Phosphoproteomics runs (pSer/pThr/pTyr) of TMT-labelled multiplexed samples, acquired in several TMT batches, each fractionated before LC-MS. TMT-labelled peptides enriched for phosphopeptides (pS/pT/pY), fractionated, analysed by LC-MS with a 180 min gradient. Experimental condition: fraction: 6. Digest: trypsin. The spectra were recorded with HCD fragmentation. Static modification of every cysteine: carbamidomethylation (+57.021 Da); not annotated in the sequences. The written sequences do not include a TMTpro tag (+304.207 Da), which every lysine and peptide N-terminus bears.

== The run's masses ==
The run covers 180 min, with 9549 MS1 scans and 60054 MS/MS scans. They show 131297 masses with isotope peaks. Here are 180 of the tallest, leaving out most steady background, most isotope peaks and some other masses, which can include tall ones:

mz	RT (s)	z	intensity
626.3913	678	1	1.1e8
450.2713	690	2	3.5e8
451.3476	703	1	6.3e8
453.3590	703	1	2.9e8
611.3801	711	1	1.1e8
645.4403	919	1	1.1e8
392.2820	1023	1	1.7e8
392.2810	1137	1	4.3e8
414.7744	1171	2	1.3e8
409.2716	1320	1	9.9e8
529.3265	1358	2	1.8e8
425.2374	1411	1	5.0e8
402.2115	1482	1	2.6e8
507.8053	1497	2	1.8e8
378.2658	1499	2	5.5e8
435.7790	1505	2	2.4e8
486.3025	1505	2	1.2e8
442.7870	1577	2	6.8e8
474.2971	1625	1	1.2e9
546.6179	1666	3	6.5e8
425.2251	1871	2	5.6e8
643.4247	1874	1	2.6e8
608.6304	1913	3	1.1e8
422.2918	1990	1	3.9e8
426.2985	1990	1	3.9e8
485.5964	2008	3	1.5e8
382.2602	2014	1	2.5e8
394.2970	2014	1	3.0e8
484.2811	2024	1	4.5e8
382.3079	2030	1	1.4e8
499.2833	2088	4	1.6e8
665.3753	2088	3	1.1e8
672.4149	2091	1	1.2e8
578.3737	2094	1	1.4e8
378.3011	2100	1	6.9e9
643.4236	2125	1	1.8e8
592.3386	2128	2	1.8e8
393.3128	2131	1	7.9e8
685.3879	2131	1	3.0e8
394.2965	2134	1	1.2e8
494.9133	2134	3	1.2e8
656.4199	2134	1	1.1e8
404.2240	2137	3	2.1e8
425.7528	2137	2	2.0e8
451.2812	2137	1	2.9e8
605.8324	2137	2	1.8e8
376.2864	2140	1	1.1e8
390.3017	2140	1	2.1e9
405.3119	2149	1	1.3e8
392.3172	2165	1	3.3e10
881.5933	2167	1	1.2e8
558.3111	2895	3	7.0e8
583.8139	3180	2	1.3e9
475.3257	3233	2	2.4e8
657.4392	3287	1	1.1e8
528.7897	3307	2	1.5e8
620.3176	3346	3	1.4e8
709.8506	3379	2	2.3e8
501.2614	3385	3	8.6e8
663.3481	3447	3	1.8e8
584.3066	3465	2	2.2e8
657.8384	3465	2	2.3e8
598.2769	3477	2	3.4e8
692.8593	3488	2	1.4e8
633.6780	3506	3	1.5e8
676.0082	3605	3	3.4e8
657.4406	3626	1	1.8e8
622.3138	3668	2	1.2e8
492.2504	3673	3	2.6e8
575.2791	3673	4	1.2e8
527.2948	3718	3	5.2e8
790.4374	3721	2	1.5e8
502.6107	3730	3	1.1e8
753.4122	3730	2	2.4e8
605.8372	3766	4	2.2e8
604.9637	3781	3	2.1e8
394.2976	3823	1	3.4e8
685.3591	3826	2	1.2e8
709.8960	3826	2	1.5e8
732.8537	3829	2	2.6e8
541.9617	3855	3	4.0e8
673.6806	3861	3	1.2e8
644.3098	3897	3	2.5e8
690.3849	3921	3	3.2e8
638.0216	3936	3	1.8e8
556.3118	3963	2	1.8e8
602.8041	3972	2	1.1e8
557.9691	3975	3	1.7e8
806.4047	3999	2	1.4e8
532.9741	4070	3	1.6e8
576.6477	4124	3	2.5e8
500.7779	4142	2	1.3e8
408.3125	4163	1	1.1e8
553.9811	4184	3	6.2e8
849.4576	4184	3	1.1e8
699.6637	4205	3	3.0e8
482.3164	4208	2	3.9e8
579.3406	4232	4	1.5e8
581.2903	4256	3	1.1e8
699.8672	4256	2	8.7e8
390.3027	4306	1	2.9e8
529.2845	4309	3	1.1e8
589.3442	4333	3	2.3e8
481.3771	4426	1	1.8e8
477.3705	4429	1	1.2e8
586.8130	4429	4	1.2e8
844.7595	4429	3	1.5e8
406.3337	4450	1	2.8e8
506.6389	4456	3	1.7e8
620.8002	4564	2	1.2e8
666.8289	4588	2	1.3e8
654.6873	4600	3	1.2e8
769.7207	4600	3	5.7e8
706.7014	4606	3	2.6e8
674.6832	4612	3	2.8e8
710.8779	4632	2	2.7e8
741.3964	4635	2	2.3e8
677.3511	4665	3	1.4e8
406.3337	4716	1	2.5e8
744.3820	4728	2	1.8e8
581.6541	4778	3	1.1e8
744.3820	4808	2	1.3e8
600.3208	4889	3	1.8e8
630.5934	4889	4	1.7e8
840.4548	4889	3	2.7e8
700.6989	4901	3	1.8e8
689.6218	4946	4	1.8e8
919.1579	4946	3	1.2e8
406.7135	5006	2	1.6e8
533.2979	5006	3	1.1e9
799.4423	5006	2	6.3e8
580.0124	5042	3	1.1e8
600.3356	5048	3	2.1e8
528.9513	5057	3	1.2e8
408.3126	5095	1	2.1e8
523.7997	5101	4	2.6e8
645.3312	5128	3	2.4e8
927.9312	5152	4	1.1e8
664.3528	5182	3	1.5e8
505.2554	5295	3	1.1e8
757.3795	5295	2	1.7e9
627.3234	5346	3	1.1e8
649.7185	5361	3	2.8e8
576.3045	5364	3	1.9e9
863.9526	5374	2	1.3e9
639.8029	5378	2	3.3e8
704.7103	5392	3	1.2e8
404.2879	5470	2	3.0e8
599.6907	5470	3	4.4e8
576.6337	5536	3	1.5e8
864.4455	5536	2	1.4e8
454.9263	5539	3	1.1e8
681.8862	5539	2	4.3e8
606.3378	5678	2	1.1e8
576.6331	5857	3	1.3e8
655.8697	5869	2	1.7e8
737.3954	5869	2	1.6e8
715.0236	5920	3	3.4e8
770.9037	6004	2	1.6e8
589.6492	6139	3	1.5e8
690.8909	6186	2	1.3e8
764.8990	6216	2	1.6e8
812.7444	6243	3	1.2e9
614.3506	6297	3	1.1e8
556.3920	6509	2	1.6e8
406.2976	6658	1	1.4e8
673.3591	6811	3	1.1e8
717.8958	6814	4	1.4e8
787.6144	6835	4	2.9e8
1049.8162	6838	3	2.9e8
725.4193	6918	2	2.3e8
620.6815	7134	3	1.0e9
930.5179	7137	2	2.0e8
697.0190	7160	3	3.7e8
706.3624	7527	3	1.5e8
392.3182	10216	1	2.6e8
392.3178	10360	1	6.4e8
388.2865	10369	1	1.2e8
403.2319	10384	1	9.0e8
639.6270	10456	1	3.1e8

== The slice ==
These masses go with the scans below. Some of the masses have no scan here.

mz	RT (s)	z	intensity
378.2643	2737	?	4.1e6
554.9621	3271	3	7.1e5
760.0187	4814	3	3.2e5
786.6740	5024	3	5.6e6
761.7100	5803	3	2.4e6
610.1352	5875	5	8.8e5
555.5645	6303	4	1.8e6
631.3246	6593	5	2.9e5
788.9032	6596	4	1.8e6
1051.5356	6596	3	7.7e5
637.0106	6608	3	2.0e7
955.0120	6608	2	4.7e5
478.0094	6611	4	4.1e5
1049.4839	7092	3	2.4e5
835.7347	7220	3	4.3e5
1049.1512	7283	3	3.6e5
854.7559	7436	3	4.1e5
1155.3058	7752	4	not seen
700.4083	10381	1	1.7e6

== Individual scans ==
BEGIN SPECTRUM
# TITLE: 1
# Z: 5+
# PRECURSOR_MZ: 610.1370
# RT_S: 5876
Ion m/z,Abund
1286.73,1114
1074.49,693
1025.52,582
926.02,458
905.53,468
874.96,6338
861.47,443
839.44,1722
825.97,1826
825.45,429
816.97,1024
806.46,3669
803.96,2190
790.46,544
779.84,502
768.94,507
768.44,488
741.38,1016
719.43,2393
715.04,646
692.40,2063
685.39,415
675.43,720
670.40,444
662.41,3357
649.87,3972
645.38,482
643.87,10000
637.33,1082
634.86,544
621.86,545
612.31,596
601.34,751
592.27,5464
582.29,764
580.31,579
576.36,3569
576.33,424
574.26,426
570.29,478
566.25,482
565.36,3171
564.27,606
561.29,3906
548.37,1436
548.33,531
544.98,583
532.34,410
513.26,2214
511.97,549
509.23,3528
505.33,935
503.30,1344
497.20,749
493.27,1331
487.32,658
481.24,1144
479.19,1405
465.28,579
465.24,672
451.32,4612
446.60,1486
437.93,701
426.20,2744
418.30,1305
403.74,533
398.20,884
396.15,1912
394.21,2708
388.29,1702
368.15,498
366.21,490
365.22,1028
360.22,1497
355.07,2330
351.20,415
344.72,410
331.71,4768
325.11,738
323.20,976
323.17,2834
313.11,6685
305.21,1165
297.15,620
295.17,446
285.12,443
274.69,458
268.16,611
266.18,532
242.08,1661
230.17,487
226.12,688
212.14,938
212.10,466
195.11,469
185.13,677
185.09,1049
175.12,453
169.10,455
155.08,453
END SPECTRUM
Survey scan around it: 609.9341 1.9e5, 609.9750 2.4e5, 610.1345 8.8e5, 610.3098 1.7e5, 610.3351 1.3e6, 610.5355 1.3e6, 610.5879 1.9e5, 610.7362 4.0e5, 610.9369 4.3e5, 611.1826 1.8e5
Peak identities: b10-98(2+) at 643.87 | b14(2+) at 874.96 | y3(2+) at 331.71 | y1 at 451.32 | y10(2+) at 649.87 | y5 at 806.46 | b3 at 576.36 | y3 at 662.41 | y2 at 565.36 | internal PPQ at 323.17 | internal APPQ at 394.21 | y4 at 719.43 | b11-98(2+) at 692.40 | b14-98(2+) at 825.97 | b13(2+) at 839.44 | y4(2+) at 360.22 | a3 at 548.37 | b7(2+) at 503.30 | internal PPQAV at 493.27 | b1 at 418.30 | tag ion at 305.21 | b10-98 at 1286.73 | internal PPVA at 365.22 | b11(2+) at 741.38 | y3-17(2+) at 323.20 | b2 at 505.33 | y9(2+) at 601.34 | b4 at 675.43 | internal PQ at 226.12 | b2-18 at 487.32 | internal PQA at 297.15 | internal PVA at 268.16 | internal PPQAVS at 580.31 | b13-98(2+) at 790.46 | y5(2+) at 403.74 | y2-17 at 548.33 | y3-17 at 645.38 | internal PP at 195.11 | y6 at 905.53 | internal PN at 212.10 | internal AP at 169.10 | internal GP at 155.08 | y11(2+) at 685.39
Leading candidate: LSAVSSRPTT(ph)PPVAPPQAVSGPNK
Estimated confidence: 65%
Next best: LSAVSSRPT(ph)TPPVAPPQAVSGPNK [15%]; LSAVS(ph)SRPTTPPVAPPQAVSGPNK [10%]; LSAVSS(ph)RPTTPPVAPPQAVSGPNK [5%]
Same sequence; the site is what is uncertain.

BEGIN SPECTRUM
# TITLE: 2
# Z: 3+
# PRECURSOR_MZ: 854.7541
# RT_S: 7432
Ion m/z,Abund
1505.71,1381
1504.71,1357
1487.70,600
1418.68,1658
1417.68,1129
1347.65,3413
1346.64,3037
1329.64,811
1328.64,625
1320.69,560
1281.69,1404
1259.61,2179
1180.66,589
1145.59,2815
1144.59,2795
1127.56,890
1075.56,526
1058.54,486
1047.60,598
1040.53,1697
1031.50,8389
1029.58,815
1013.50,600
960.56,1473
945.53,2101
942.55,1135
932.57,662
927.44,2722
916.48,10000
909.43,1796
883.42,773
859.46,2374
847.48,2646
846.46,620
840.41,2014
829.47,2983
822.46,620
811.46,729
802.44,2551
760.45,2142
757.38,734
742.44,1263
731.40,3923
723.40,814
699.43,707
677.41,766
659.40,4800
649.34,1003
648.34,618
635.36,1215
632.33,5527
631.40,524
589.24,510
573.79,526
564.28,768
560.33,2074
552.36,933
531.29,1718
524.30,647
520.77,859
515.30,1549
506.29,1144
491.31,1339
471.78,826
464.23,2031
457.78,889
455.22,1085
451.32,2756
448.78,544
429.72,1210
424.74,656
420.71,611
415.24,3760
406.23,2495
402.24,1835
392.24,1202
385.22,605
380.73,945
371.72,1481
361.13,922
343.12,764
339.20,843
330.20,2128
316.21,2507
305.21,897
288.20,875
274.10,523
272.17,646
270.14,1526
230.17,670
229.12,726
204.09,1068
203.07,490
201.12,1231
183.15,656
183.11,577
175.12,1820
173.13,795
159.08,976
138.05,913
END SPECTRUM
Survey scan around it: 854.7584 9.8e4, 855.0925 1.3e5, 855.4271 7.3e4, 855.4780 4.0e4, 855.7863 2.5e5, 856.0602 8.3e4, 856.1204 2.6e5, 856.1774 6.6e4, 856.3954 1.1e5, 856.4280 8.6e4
Peak identities: y9 at 916.48 | y10 at 1031.50 | y5 at 632.33 | b4-98 at 659.40 | y6 at 731.40 | y13 13C at 1347.65 | y13 at 1346.64 | y11 13C at 1145.59 | y11 at 1144.59 | b6-18 at 927.44 | b6-98 at 847.48 | y7 at 802.44 | y8 at 859.46 | y12 at 1259.61 | b5-98 at 760.45 | b3-98 at 560.33 | b5-18 at 840.41 | y3 at 402.24 | y1 at 175.12 | y4 at 531.29 | b7-18 at 1040.53 | y14 13C at 1418.68 | b7-98 at 960.56 | y15 13C at 1505.71 | y15 at 1504.71 | b2 at 491.31 | internal VT at 201.12 | b1 at 392.24 | y14 at 1417.68 | internal SA at 159.08 | internal SASD at 361.13 | tag ion at 305.21 | b8-18 at 1127.56 | y2 at 288.20 | y13-18 13C at 1329.64 | internal VT-28 at 173.13 | y11-17(2+) at 564.28 | b4 at 757.38 | internal DL at 229.12 | y13-18 at 1328.64 | y3-17 at 385.22 | y10-18 at 1013.50 | b8-98 at 1047.60 | internal VT-18 at 183.11 | b11-98 at 1320.69 | internal ASD at 274.10 | internal SD at 203.07 | b7 at 1058.54
Leading candidate: SVS(ph)VTSLSASDLDGGAVTENLR
Estimated confidence: 99%

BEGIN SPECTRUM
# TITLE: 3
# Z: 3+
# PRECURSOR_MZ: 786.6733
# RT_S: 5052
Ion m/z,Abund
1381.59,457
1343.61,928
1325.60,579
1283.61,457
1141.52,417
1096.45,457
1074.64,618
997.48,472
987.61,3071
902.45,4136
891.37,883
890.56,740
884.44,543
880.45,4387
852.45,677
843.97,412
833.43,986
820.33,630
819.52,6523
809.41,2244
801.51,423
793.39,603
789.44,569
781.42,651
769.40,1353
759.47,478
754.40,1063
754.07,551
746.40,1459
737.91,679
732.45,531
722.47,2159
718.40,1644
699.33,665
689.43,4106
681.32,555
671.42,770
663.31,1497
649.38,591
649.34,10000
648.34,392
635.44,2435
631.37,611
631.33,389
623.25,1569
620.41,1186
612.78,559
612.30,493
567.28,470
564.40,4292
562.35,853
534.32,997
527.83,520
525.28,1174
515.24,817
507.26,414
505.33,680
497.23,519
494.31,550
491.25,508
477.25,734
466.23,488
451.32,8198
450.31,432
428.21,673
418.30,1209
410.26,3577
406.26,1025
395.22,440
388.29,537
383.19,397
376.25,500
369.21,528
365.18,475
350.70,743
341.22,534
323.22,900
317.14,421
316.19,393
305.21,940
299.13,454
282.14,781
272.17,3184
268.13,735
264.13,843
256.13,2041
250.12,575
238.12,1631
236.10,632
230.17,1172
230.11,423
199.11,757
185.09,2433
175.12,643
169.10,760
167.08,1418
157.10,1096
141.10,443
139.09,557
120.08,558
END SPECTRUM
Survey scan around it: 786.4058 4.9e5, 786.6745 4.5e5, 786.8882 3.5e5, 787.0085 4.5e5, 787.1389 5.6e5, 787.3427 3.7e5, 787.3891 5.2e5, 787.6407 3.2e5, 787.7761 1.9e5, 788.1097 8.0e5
Peak identities: b6 at 880.45 | y2 at 272.17 | b5 at 809.41 | y5 at 623.25 | b1 at 418.30 | y5-98 at 525.28 | tag ion at 305.21 | y8-98 at 891.37 | b3 at 562.35 | b2 at 505.33 | a6 at 852.45 | a5 at 781.42 | y1 at 175.12 | y7-98 at 820.33 | b4-18 at 631.37 | b4 at 649.38 | imm. F at 120.08
Leading candidate: LSGSCAPSTGFAS(ph)QPSS(ph)PR
Estimated confidence: 65%
Next best: LSGSCAPSTGFAS(ph)QPS(ph)SPR [30%]
Same sequence; the site is what is uncertain.

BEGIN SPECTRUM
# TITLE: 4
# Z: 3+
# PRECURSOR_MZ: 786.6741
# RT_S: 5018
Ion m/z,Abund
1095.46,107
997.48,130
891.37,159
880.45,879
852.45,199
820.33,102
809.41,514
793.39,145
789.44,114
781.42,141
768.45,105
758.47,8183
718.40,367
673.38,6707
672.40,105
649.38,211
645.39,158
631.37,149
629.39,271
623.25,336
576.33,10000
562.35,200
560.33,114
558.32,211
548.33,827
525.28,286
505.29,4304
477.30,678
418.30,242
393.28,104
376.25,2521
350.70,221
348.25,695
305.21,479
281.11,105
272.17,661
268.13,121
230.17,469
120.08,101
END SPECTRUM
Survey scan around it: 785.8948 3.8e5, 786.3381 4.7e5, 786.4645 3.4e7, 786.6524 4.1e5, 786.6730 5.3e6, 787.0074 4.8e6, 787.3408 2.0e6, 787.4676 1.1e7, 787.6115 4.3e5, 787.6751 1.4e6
Peak identities: b6 at 880.45 | y2 at 272.17 | b5 at 809.41 | tag ion at 305.21 | y5 at 623.25 | y5-98 at 525.28 | b1 at 418.30 | b4 at 649.38 | b3 at 562.35 | a6 at 852.45 | y8-98 at 891.37 | b4-18 at 631.37 | a5 at 781.42 | y10-98 at 1095.46 | y7-98 at 820.33 | imm. F at 120.08
Leading candidate: LSGSCAPSTGFAS(ph)QPSS(ph)PR
Estimated confidence: 75%
Next best: LSGSCAPSTGFAS(ph)QPS(ph)SPR [10%]; another sequence or form [15%]
Same sequence; the site is what is uncertain.

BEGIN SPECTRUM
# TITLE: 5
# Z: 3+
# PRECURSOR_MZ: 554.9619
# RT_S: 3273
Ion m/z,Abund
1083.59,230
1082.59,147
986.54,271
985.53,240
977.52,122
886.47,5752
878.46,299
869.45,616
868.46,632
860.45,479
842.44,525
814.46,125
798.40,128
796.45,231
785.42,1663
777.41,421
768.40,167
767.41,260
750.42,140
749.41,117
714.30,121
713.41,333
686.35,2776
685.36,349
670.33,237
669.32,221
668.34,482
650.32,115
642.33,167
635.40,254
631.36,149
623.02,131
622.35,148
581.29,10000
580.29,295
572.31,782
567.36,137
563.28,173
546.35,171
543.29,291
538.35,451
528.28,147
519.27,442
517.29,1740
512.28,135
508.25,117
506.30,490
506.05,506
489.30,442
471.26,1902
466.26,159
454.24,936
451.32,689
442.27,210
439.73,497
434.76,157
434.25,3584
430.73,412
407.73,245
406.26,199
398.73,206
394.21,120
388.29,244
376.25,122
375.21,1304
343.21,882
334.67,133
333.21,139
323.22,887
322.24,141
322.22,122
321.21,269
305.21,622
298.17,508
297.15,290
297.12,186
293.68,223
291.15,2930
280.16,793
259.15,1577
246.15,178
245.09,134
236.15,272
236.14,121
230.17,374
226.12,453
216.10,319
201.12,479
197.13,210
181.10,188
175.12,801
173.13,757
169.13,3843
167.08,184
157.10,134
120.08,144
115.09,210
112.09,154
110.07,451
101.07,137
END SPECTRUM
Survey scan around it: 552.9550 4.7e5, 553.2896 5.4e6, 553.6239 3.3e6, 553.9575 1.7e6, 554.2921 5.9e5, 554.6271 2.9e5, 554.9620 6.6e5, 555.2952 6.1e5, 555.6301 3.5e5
Peak identities: b2 at 581.29 | y8 at 886.47 | internal PV-28 at 169.13 | b1 at 434.25 | y6 at 686.35 | y4 at 471.26 | b2-64 at 517.29 | y7 at 785.42 | y4-17 at 454.24 | y1 at 175.12 | internal PVT-18 at 280.16 | y5 at 572.31 | internal VT-28 at 173.13 | y8-18 at 868.46 | tag ion at 305.21 | y8-17 at 869.45 | internal PVT at 298.17 | y6-18 at 668.34 | internal VT at 201.12 | b5-18 at 860.45 | internal PQ at 226.12 | b4 at 777.41 | b4-64 at 713.41 | internal NT at 216.10 | b5 at 878.46 | internal PQA at 297.15 | y9 13C at 986.54 | y7-18 at 767.41 | y9 at 985.53 | y6-17 at 669.32 | internal PV at 197.13 | a1 at 406.26 | y2 at 246.15 | b2-18 at 563.28 | y7-17 at 768.40 | imm. R-17 at 112.09 | y10 at 1082.59 | imm. Q at 101.07 | internal M(ox)P at 245.09 | y6-18(2+) at 334.67 | b5-64 at 814.46 | b6 at 977.52 | y4(2+) at 236.14 | a4 at 749.41
Leading candidate: EM(ox)PVTVNTPQAR
Estimated confidence: 99%

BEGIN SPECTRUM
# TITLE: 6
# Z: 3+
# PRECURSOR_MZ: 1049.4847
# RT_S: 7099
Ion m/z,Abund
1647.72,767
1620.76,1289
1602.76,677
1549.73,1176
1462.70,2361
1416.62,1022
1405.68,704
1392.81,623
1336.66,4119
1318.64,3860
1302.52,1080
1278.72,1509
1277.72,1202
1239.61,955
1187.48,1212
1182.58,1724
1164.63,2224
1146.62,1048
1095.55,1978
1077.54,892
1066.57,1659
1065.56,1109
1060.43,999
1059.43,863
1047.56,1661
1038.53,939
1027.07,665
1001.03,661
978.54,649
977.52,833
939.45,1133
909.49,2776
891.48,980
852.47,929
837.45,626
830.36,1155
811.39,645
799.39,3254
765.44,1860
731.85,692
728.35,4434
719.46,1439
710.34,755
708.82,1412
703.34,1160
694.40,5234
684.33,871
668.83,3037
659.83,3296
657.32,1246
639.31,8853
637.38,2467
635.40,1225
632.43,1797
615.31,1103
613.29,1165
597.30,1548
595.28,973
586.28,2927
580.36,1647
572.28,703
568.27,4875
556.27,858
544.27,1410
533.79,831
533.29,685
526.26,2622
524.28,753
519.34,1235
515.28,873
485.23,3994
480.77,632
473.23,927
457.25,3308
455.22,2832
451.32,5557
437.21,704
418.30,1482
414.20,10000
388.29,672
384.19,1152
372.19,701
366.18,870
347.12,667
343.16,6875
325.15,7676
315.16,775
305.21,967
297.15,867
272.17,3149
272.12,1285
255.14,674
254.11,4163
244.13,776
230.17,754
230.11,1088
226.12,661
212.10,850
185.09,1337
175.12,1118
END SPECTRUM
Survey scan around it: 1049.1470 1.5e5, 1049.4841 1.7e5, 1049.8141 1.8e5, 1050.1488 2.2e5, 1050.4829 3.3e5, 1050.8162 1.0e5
Peak identities: y4 at 457.25 | y2 at 272.17 | b9 at 1164.63 | b3 at 632.43 | b8-18 at 1047.56 | b8 13C at 1066.57 | b10 13C at 1278.72 | b1 at 418.30 | b4 at 719.46 | b2 at 519.34 | y11 at 1187.48 | b10 at 1277.72 | y7 at 830.36 | y1 at 175.12 | b8 at 1065.56 | b9-18 at 1146.62 | y9 13C at 1060.43 | tag ion at 305.21 | y9 at 1059.43 | y5 at 572.28 | y2-17 at 255.14 | b7 at 978.54
Leading candidate: LTLSGSDSVILGDT(ph)TNGANDEEDGQPR picked at isotope +1
Estimated confidence: 40%
Next best: LTLSGSDSVILGDTT(ph)NGANDEEDGQPR picked at isotope +1 [30%]; LTLSGSDSVILGDT(ph)TN(deam)GANDEEDGQPR [15%]

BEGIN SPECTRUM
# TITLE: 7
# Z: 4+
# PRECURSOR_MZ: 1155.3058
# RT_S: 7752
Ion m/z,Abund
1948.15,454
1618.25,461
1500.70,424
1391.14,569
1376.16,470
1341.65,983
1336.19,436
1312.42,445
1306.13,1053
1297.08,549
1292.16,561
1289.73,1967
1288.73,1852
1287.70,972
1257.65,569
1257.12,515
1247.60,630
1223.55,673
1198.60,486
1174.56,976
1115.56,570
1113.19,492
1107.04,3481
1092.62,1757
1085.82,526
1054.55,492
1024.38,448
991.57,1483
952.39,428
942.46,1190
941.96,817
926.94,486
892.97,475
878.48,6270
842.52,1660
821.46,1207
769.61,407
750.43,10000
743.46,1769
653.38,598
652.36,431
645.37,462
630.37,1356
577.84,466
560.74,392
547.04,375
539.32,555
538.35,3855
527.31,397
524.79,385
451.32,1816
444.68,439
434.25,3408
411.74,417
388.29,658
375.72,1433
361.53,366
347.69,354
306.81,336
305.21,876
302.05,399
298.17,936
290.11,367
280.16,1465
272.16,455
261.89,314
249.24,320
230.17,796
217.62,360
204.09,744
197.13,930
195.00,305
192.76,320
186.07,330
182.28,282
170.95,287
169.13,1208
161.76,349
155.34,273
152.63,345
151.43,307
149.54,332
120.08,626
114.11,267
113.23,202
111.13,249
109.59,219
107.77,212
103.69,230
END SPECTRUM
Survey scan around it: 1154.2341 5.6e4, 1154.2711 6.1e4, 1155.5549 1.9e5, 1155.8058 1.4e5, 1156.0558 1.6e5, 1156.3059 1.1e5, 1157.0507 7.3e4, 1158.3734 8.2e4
Peak identities: -
Leading candidate: no confident match

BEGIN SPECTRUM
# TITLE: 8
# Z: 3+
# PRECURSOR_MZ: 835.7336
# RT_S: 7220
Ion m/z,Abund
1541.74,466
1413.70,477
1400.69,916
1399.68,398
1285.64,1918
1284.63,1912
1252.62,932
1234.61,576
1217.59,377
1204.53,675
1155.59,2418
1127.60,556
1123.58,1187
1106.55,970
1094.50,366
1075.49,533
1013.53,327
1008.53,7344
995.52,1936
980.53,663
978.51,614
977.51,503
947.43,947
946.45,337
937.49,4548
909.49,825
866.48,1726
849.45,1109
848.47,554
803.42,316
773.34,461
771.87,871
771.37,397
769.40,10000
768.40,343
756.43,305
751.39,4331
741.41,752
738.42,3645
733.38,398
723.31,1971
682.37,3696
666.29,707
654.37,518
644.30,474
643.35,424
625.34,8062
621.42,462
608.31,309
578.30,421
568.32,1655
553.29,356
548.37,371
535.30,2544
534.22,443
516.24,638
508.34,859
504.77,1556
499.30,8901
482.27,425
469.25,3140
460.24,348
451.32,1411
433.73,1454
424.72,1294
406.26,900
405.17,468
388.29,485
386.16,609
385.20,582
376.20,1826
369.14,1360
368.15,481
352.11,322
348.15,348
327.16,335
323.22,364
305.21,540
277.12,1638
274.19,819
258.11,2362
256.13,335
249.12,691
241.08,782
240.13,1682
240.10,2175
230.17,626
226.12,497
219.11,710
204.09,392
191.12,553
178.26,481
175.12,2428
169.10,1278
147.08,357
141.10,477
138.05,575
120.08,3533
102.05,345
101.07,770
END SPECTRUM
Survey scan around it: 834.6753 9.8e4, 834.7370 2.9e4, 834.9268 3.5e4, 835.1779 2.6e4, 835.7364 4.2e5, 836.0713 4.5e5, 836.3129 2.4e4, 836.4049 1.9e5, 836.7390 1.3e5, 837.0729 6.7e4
Peak identities: b4 at 769.40 | y4 at 499.30 | y6-98 at 625.34 | b7 at 1008.53 | b6 at 937.49 | b4-18 at 751.39 | b3 at 682.37 | y7-98 at 738.42 | imm. F at 120.08 | b2 at 535.30 | y1 at 175.12 | b8 at 1155.59 | internal EQ at 258.11 | internal EQ-18 at 240.10 | y6 at 723.31 | y9-98 at 995.52 | b9 13C at 1285.64 | b9 at 1284.63 | y8-98 at 866.48 | internal PAA at 240.13 | y5-98 at 568.32 | internal EF at 277.12 | internal PA at 169.10 | y10-98 at 1123.58 | y8-17 at 947.43 | y11-98 at 1252.62 | b1 at 406.26 | a6 at 909.49 | y2 at 274.19 | imm. Q at 101.07 | a4 at 741.41 | internal AF at 219.11 | y5 at 666.29 | internal EF-28 at 249.12 | y10-17 at 1204.53 | a7 at 980.53 | internal PAAFE at 516.24 | internal QEQ at 386.16 | a8 at 1127.60 | internal AF-28 at 191.12 | tag ion at 305.21 | y9-18 at 1075.49 | a3 at 654.37 | internal PQ at 226.12 | internal QEQ-18 at 368.15 | internal PA-28 at 141.10 | internal PAAFEQ at 644.30 | internal FEQ at 405.17 | b11 at 1541.74 | internal FEQE at 534.22 | y4-17 at 482.27 | y12-98 at 1399.68 | internal AFE at 348.15 | imm. E at 102.05 | y8-18 at 946.45 | internal SPA at 256.13 | internal SPAA at 327.16
Leading candidate: TEFSPAAFEQEQLGS(ph)PQVR
Estimated confidence: 99%

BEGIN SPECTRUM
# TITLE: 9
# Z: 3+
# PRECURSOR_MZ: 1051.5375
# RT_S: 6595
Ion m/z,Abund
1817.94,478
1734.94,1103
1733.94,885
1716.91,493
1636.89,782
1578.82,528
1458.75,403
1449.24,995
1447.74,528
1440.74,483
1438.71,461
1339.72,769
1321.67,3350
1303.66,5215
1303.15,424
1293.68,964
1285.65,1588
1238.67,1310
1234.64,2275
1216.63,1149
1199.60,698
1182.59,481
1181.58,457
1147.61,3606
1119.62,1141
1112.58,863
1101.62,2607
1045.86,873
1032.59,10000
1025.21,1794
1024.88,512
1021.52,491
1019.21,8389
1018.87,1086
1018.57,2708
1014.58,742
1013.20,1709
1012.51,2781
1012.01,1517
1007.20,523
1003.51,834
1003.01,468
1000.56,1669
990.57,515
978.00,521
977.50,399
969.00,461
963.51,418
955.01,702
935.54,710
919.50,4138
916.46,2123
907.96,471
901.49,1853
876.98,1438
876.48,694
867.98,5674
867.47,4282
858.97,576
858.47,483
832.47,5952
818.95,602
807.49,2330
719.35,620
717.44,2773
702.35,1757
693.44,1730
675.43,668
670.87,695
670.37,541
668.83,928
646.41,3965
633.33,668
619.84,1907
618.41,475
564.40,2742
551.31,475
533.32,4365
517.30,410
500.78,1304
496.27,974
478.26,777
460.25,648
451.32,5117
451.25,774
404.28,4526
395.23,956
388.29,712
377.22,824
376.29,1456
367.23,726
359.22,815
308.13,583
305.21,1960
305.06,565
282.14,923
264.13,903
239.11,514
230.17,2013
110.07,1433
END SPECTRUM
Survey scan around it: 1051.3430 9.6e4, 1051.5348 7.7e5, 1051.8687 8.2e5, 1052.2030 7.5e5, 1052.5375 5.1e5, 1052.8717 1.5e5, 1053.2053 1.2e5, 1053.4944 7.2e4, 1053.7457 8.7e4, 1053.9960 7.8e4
Peak identities: y6 at 1032.59 | b5 at 832.47 | y13-98(2+) 13C at 867.98 | b10-18 at 1303.66 | y1 at 451.32 | b1 at 404.28 | b2 at 533.32 | y13-98(2+) at 867.47 | b6 at 919.50 | b3 at 646.41 | b8 at 1147.61 | b10 at 1321.67 | b17-98(2+) 13C at 1012.51 | b4 at 717.44 | y2 at 564.40 | b7 at 1018.57 | y7-98 at 1101.62 | y4 at 807.49 | b9 at 1234.64 | y13(2+) at 916.46 | tag ion at 305.21 | y8-98(2+) at 619.84 | b6-18 at 901.49 | y3 at 693.44 | b7-18 at 1000.56 | b17-98(2+) at 1012.01 | a1 at 376.29 | imm. H at 110.07 | y8-98 at 1238.67 | b9-18 at 1216.63 | a8 at 1119.62 | y13-98 13C at 1734.94 | precursor-98(3+) at 1018.87 | internal PPSIT at 496.27 | a10 at 1293.68 | internal PPSI at 395.23 | y8(2+) at 668.83 | internal SPP at 282.14 | internal SPP-18 at 264.13 | y13-98 at 1733.94 | precursor-17(3+) at 1045.86 | y12-98 at 1636.89 | y9-98 at 1339.72 | y6-18 at 1014.58 | y5 at 935.54 | y7 at 1199.60 | y9-98(2+) 13C at 670.87 | y3-18 at 675.43 | internal PPSITH at 633.33 | y9(2+) at 719.35 | y12-98(2+) at 818.95 | internal HS(ph) at 305.06 | y9-98(2+) at 670.37 | b16(2+) 13C at 978.00 | a7 at 990.57 | internal TH at 239.11 | y7-18 13C at 1182.59 | y7-98(2+) at 551.31 | a3 at 618.41 | y13-17(2+) at 907.96 | y7-18 at 1181.58 | b16(2+) at 977.50
Leading candidate: VELADSVESSPPSITHS(ph)PQNELK
Estimated confidence: 99%

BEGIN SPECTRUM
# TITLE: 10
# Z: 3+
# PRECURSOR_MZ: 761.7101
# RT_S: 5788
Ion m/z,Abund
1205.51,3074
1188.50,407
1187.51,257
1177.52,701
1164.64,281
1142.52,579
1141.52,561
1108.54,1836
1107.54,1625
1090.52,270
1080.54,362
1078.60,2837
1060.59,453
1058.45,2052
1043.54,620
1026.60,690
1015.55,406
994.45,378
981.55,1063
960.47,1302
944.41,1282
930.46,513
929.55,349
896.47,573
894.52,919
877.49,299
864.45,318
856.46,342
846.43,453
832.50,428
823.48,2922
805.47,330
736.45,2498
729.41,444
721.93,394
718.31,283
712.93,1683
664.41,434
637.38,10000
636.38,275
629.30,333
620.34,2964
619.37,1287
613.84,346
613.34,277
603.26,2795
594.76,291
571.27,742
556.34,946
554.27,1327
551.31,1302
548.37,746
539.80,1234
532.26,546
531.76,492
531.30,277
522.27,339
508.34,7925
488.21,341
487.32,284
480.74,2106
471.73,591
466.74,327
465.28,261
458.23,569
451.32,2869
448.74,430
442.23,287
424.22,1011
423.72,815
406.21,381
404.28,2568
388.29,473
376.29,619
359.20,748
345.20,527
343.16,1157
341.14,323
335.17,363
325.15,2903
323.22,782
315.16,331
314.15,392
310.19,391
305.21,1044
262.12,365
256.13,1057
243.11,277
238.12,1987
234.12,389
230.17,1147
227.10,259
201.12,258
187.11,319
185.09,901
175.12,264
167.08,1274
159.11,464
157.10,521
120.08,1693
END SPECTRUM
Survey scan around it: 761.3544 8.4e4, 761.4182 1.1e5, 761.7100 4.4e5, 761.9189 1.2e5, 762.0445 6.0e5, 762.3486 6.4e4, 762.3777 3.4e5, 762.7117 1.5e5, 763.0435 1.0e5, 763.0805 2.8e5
Peak identities: y3 at 637.38 | y2 at 508.34 | b7 at 1205.51 | b3-98 at 620.34 | y5 at 823.48 | y1 at 451.32 | y8 at 1078.60 | b1 at 404.28 | y4 at 736.45 | b6 at 1058.45 | internal PSA-18 at 238.12 | b7-98 13C at 1108.54 | imm. F at 120.08 | b7-98 at 1107.54 | b2 at 551.31 | b6-98 at 960.47 | y3-18 at 619.37 | b5 at 944.41 | internal PS-18 at 167.08 | y8(2+) at 539.80 | internal PSAS at 343.16 | y7 at 981.55 | internal PSA at 256.13 | tag ion at 305.21 | y6 at 894.52 | internal PS at 185.09 | internal PSASVE at 571.27 | a7 at 1177.52 | a1 at 376.29 | b7-64 13C at 1142.52 | b7-64 at 1141.52 | internal PS-28 at 157.10 | internal SV-28 at 159.11 | b5-98 at 846.43 | y8-18 at 1060.59 | b7-17 at 1188.50 | y3-18(2+) at 310.19 | internal NF-28 at 234.12 | b6-64 at 994.45 | internal NF at 262.12 | y9(2+) 13C at 613.84 | internal PENF at 488.21 | y5-18 at 805.47 | internal PEN at 341.14 | internal SV at 187.11 | y6-17 at 877.49 | internal PSASV at 442.23 | b2-64 at 487.32 | b3 at 718.31 | y9(2+) at 613.34 | internal PE at 227.10 | b7-18 at 1187.51
Leading candidate: VM(ox)S(ph)PENFPSASVEGK
Estimated confidence: 99%

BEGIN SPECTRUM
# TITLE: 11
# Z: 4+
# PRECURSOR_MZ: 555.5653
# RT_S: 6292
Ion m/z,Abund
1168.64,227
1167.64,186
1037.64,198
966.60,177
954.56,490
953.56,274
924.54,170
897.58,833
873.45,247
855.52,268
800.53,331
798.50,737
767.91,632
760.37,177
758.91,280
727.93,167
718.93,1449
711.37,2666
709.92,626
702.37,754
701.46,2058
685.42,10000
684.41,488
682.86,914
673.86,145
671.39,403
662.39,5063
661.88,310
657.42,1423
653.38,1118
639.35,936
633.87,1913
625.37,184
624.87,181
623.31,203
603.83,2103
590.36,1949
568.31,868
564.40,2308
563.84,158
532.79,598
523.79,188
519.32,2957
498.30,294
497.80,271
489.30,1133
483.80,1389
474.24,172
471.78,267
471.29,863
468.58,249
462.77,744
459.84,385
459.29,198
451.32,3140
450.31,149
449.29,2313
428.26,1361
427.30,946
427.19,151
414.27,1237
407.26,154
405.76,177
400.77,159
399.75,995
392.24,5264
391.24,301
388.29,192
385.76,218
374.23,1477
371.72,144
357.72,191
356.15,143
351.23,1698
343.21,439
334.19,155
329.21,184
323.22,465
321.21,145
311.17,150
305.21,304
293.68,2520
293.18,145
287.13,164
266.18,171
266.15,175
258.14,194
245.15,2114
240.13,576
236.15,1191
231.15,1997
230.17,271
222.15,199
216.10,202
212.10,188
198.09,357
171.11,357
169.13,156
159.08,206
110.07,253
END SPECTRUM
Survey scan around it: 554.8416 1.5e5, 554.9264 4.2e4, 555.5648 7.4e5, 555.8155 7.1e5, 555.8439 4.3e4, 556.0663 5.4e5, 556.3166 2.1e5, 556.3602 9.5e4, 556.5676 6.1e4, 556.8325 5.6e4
Peak identities: b4 at 685.42 | b1 at 392.24 | y11-98(2+) at 662.39 | y1 at 451.32 | y7-98(2+) at 519.32 | y11(2+) at 711.37 | y5(2+) at 449.29 | y2 at 564.40 | y8(2+) at 603.83 | y3 at 701.46 | y9-98(2+) at 590.36 | y10-98(2+) at 633.87 | y3(2+) at 351.23 | y12-98(2+) at 718.93 | a4 at 657.42 | y6-98(2+) at 483.80 | b2 at 489.30 | y9(2+) at 639.35 | y10(2+) at 682.86 | y7(2+) at 568.31 | b2-18 at 471.29 | y5 at 897.58 | y11-18(2+) at 702.37 | b5 at 798.50 | y12(2+) at 767.91 | y6(2+) at 532.79 | internal LGS-18 at 240.13 | internal GSA-18 at 198.09 | internal LG at 171.11 | y4 at 800.53 | tag ion at 305.21 | y12-18(2+) at 758.91 | b6 at 855.52 | imm. H at 110.07 | internal SA at 159.08 | internal GSA at 216.10 | y7-98 at 1037.64 | internal LGS at 258.14 | y6-18(2+) at 523.79 | y6-98 at 966.60 | b7-18 at 924.54 | internal GSAA at 287.13 | y4(2+) at 400.77 | internal PVH at 334.19 | internal PPVL at 407.26 | y10-18(2+) at 673.86
Leading candidate: SPPVLGSAAAS(ph)PVHLK
Estimated confidence: 99%

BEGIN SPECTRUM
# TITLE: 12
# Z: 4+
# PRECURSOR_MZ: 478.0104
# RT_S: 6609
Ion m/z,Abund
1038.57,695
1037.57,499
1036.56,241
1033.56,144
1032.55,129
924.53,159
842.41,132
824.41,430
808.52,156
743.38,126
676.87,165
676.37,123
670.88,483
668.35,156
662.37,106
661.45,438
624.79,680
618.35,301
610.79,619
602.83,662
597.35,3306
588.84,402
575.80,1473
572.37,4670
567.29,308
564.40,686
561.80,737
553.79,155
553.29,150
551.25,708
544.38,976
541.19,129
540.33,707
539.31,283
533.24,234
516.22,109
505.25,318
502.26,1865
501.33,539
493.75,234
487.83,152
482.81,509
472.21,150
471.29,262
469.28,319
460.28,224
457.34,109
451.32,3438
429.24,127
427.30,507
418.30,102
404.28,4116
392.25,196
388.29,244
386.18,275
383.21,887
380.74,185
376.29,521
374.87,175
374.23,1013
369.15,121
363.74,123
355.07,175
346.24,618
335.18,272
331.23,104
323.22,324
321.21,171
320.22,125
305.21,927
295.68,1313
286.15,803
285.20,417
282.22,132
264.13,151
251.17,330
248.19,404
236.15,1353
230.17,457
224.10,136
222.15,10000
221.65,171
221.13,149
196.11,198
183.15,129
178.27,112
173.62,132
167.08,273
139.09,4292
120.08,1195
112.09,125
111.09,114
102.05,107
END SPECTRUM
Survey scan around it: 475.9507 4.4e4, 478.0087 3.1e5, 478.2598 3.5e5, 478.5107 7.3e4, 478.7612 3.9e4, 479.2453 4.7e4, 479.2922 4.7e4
Peak identities: y1 at 451.32 | y7(2+) at 597.35 | b6-98(2+) at 502.26 | b7-98(2+) at 575.80 | imm. F at 120.08 | tag ion at 305.21 | b6(2+) at 551.25 | y6(2+) at 540.33 | y2 at 564.40 | b7(2+) at 624.79 | y5(2+) at 482.81 | y8(2+) at 670.88 | y3 at 661.45 | y7-17(2+) at 588.84 | b3-98 at 618.35 | internal NDR at 386.18 | b2-98 at 471.29 | internal FNDR at 533.24 | y4 at 808.52 | b1 at 472.21 | imm. R-17 at 112.09 | y8-17(2+) at 662.37 | y3(2+) at 331.23
Leading candidate: S(ph)PFNDRFPLK
Estimated confidence: 98%

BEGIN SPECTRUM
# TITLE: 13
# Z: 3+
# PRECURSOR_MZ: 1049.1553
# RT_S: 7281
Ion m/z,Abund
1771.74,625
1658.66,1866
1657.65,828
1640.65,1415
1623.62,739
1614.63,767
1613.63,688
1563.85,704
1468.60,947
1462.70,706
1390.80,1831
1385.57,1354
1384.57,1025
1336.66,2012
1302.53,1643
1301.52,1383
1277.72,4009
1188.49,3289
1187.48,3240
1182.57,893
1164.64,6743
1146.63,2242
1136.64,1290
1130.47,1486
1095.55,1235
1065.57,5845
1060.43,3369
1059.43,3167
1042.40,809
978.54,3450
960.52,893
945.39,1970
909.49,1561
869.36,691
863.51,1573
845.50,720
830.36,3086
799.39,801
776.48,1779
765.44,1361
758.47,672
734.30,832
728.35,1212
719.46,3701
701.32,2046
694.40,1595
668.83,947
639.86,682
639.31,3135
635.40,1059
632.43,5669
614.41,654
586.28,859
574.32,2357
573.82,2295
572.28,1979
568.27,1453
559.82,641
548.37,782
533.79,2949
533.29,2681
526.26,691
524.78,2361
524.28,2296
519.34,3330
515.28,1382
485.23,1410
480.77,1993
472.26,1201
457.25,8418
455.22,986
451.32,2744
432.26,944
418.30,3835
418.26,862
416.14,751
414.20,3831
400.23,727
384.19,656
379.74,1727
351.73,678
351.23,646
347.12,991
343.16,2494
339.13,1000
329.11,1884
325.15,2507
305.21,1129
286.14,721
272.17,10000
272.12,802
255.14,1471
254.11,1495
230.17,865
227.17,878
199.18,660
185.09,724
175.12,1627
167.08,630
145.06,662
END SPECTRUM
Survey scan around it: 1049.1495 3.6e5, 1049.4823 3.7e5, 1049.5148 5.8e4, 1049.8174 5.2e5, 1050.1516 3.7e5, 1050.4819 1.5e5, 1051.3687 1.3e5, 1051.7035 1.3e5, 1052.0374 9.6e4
Peak identities: y2 at 272.17 | y4 at 457.25 | b9 at 1164.64 | b8 at 1065.57 | b3 at 632.43 | b10 at 1277.72 | b1 at 418.30 | b4 at 719.46 | b7 at 978.54 | y9 13C at 1060.43 | b2 at 519.34 | y11 13C at 1188.49 | y11 at 1187.48 | y9 at 1059.43 | y7 at 830.36 | b9-18 at 1146.63 | y6 at 701.32 | y5 at 572.28 | y8 at 945.39 | b11 at 1390.80 | b5 at 776.48 | y12 13C at 1302.53 | y1 at 175.12 | b6 at 863.51 | y10 at 1130.47 | y2-17 at 255.14 | y12 at 1301.52 | y13-98 13C at 1385.57 | a9 at 1136.64 | tag ion at 305.21 | y13-98 at 1384.57 | internal SGSD at 347.12 | b7-18 at 960.52 | internal IL at 227.17 | y16-98 at 1657.65 | y9-17 at 1042.40 | y3 at 400.23 | internal LGD at 286.14 | b6-18 at 845.50 | b5-18 at 758.47 | internal SG at 145.06 | internal IL-28 at 199.18 | b3-18 at 614.41
Leading candidate: LTLSGSDSVILGDTT(ph)NGANDEEDGQPR
Estimated confidence: 80%
Next best: LTLSGSDSVILGDT(ph)TNGANDEEDGQPR [15%]
Same sequence; the site is what is uncertain.

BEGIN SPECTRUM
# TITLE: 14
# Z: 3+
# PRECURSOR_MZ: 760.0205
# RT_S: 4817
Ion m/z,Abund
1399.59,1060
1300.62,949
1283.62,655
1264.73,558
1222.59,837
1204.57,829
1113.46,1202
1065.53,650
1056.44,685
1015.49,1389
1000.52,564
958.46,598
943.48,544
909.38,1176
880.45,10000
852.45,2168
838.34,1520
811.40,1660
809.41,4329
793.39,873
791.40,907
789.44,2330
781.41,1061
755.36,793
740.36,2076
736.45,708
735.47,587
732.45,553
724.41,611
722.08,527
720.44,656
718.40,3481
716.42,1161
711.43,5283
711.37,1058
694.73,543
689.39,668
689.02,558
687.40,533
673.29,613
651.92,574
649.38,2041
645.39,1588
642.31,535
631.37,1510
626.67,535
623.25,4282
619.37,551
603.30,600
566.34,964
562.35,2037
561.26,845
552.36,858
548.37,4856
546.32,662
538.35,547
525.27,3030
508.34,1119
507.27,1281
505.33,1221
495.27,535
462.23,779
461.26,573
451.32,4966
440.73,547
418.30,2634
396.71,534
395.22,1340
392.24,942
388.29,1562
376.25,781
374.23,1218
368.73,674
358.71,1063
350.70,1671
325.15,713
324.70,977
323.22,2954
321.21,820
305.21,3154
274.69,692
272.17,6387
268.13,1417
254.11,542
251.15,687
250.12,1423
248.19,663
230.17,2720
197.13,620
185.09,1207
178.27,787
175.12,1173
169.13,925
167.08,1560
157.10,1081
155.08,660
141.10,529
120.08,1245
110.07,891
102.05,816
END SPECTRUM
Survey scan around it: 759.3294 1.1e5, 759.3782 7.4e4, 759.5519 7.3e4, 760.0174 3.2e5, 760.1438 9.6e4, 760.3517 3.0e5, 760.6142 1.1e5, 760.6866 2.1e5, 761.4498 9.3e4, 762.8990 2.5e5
Peak identities: b6 at 880.45 | y2 at 272.17 | b5 at 809.41 | y5 at 623.25 | tag ion at 305.21 | y5-98 at 525.27 | b1 at 418.30 | a6 at 852.45 | y7-98 at 740.36 | b4 at 649.38 | b3 at 562.35 | y8-98 at 811.40 | y7 at 838.34 | b4-18 at 631.37 | y10-98 at 1015.49 | imm. F at 120.08 | b2 at 505.33 | y10 at 1113.46 | y8 at 909.38 | y1 at 175.12 | a5 at 781.41 | y13-98 at 1300.62 | b5-18 at 791.40 | internal PSTGFA at 561.26 | b10 at 1222.59 | y9 at 1056.44 | y9-98 at 958.46
Leading candidate: LSGSCAPSTGFASQPSS(ph)PR
Estimated confidence: 95%

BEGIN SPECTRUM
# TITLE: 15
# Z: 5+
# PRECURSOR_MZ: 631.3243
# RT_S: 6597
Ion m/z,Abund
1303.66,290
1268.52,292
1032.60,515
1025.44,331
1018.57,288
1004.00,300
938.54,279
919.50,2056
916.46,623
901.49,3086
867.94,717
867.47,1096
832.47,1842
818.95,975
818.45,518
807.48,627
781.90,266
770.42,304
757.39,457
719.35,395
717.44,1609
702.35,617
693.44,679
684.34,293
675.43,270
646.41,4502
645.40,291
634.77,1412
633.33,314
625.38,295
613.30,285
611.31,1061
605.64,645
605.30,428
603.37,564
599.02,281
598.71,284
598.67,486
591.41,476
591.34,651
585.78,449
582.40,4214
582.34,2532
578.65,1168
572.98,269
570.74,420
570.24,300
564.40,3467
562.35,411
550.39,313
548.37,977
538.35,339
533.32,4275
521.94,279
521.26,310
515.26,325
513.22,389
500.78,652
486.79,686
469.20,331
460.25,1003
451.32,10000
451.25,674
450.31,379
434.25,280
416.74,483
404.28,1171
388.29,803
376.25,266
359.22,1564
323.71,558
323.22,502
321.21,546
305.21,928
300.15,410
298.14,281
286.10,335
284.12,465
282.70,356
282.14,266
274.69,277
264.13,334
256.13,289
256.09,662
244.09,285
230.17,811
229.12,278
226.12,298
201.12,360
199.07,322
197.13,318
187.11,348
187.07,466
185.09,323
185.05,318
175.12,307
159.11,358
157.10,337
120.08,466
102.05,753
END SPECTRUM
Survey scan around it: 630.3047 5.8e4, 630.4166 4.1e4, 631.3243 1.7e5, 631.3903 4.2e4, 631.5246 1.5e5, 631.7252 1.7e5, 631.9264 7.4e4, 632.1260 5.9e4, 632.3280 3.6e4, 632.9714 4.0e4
The same neutral mass as scan 9, at another charge and at about the same time. Shared peaks include scan 9's b7, y1, y2, y3, y4, y6, y9(2+) and y13(2+).
Peak identities: y1 at 451.32 | b3 at 646.41 | b2 at 533.32 | y2 at 564.40 | b6-18 at 901.49 | b6 at 919.50 | b5 at 832.47 | b4 at 717.44 | b1 at 404.28 | y13-98(2+) at 867.47 | y13(3+) at 611.31 | y12-98(2+) at 818.95 | tag ion at 305.21 | imm. E at 102.05 | y12(2+) at 867.94 | y3 at 693.44 | y4 at 807.48 | y13(2+) at 916.46 | y6 at 1032.60 | internal AD at 187.07 | internal LAD at 300.15 | y9(2+) at 719.35 | internal SI at 201.12 | internal SV-28 at 159.11 | y2(2+) at 282.70 | internal SV at 187.11 | internal SP-28 at 157.10 | internal SPP-18 at 264.13 | internal PQNE at 469.20 | internal SP at 185.09 | internal PPSITH at 633.33 | y11-98(2+) at 770.42 | internal PQ at 226.12 | b10-18 at 1303.66 | b7 at 1018.57 | internal NE at 244.09 | internal VE at 229.12 | y3-18 at 675.43 | internal SPP at 282.14
Leading candidate: VELADSVESSPPSITHS(ph)PQNELK
Estimated confidence: 80%
Next best: VELADSVESSPPSIT(ph)HSPQNELK [15%]
Same sequence; the site is what is uncertain.

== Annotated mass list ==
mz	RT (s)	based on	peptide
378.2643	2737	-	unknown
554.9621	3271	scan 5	EM(ox)PVTVNTPQAR
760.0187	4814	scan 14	LSGSCAPSTGFASQPSS(ph)PR
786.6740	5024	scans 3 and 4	LSGSCAPSTGFAS(ph)QPSS(ph)PR (site uncertain)
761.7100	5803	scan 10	VM(ox)S(ph)PENFPSASVEGK
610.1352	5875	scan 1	LSAVSSRPTT(ph)PPVAPPQAVSGPNK (site uncertain)
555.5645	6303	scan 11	SPPVLGSAAAS(ph)PVHLK
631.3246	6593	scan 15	VELADSVESSPPSITHS(ph)PQNELK (site uncertain)
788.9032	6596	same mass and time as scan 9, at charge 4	VELADSVESSPPSITHS(ph)PQNELK
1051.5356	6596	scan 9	VELADSVESSPPSITHS(ph)PQNELK
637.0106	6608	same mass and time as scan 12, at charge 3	S(ph)PFNDRFPLK
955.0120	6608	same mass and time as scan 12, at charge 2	S(ph)PFNDRFPLK
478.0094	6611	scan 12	S(ph)PFNDRFPLK
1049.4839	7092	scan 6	LTLSGSDSVILGDT(ph)TNGANDEEDGQPR picked at isotope +1 (modification uncertain)
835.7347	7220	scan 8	TEFSPAAFEQEQLGS(ph)PQVR
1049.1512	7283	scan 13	LTLSGSDSVILGDTT(ph)NGANDEEDGQPR (site uncertain)
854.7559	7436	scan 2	SVS(ph)VTSLSASDLDGGAVTENLR
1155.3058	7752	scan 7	unknown
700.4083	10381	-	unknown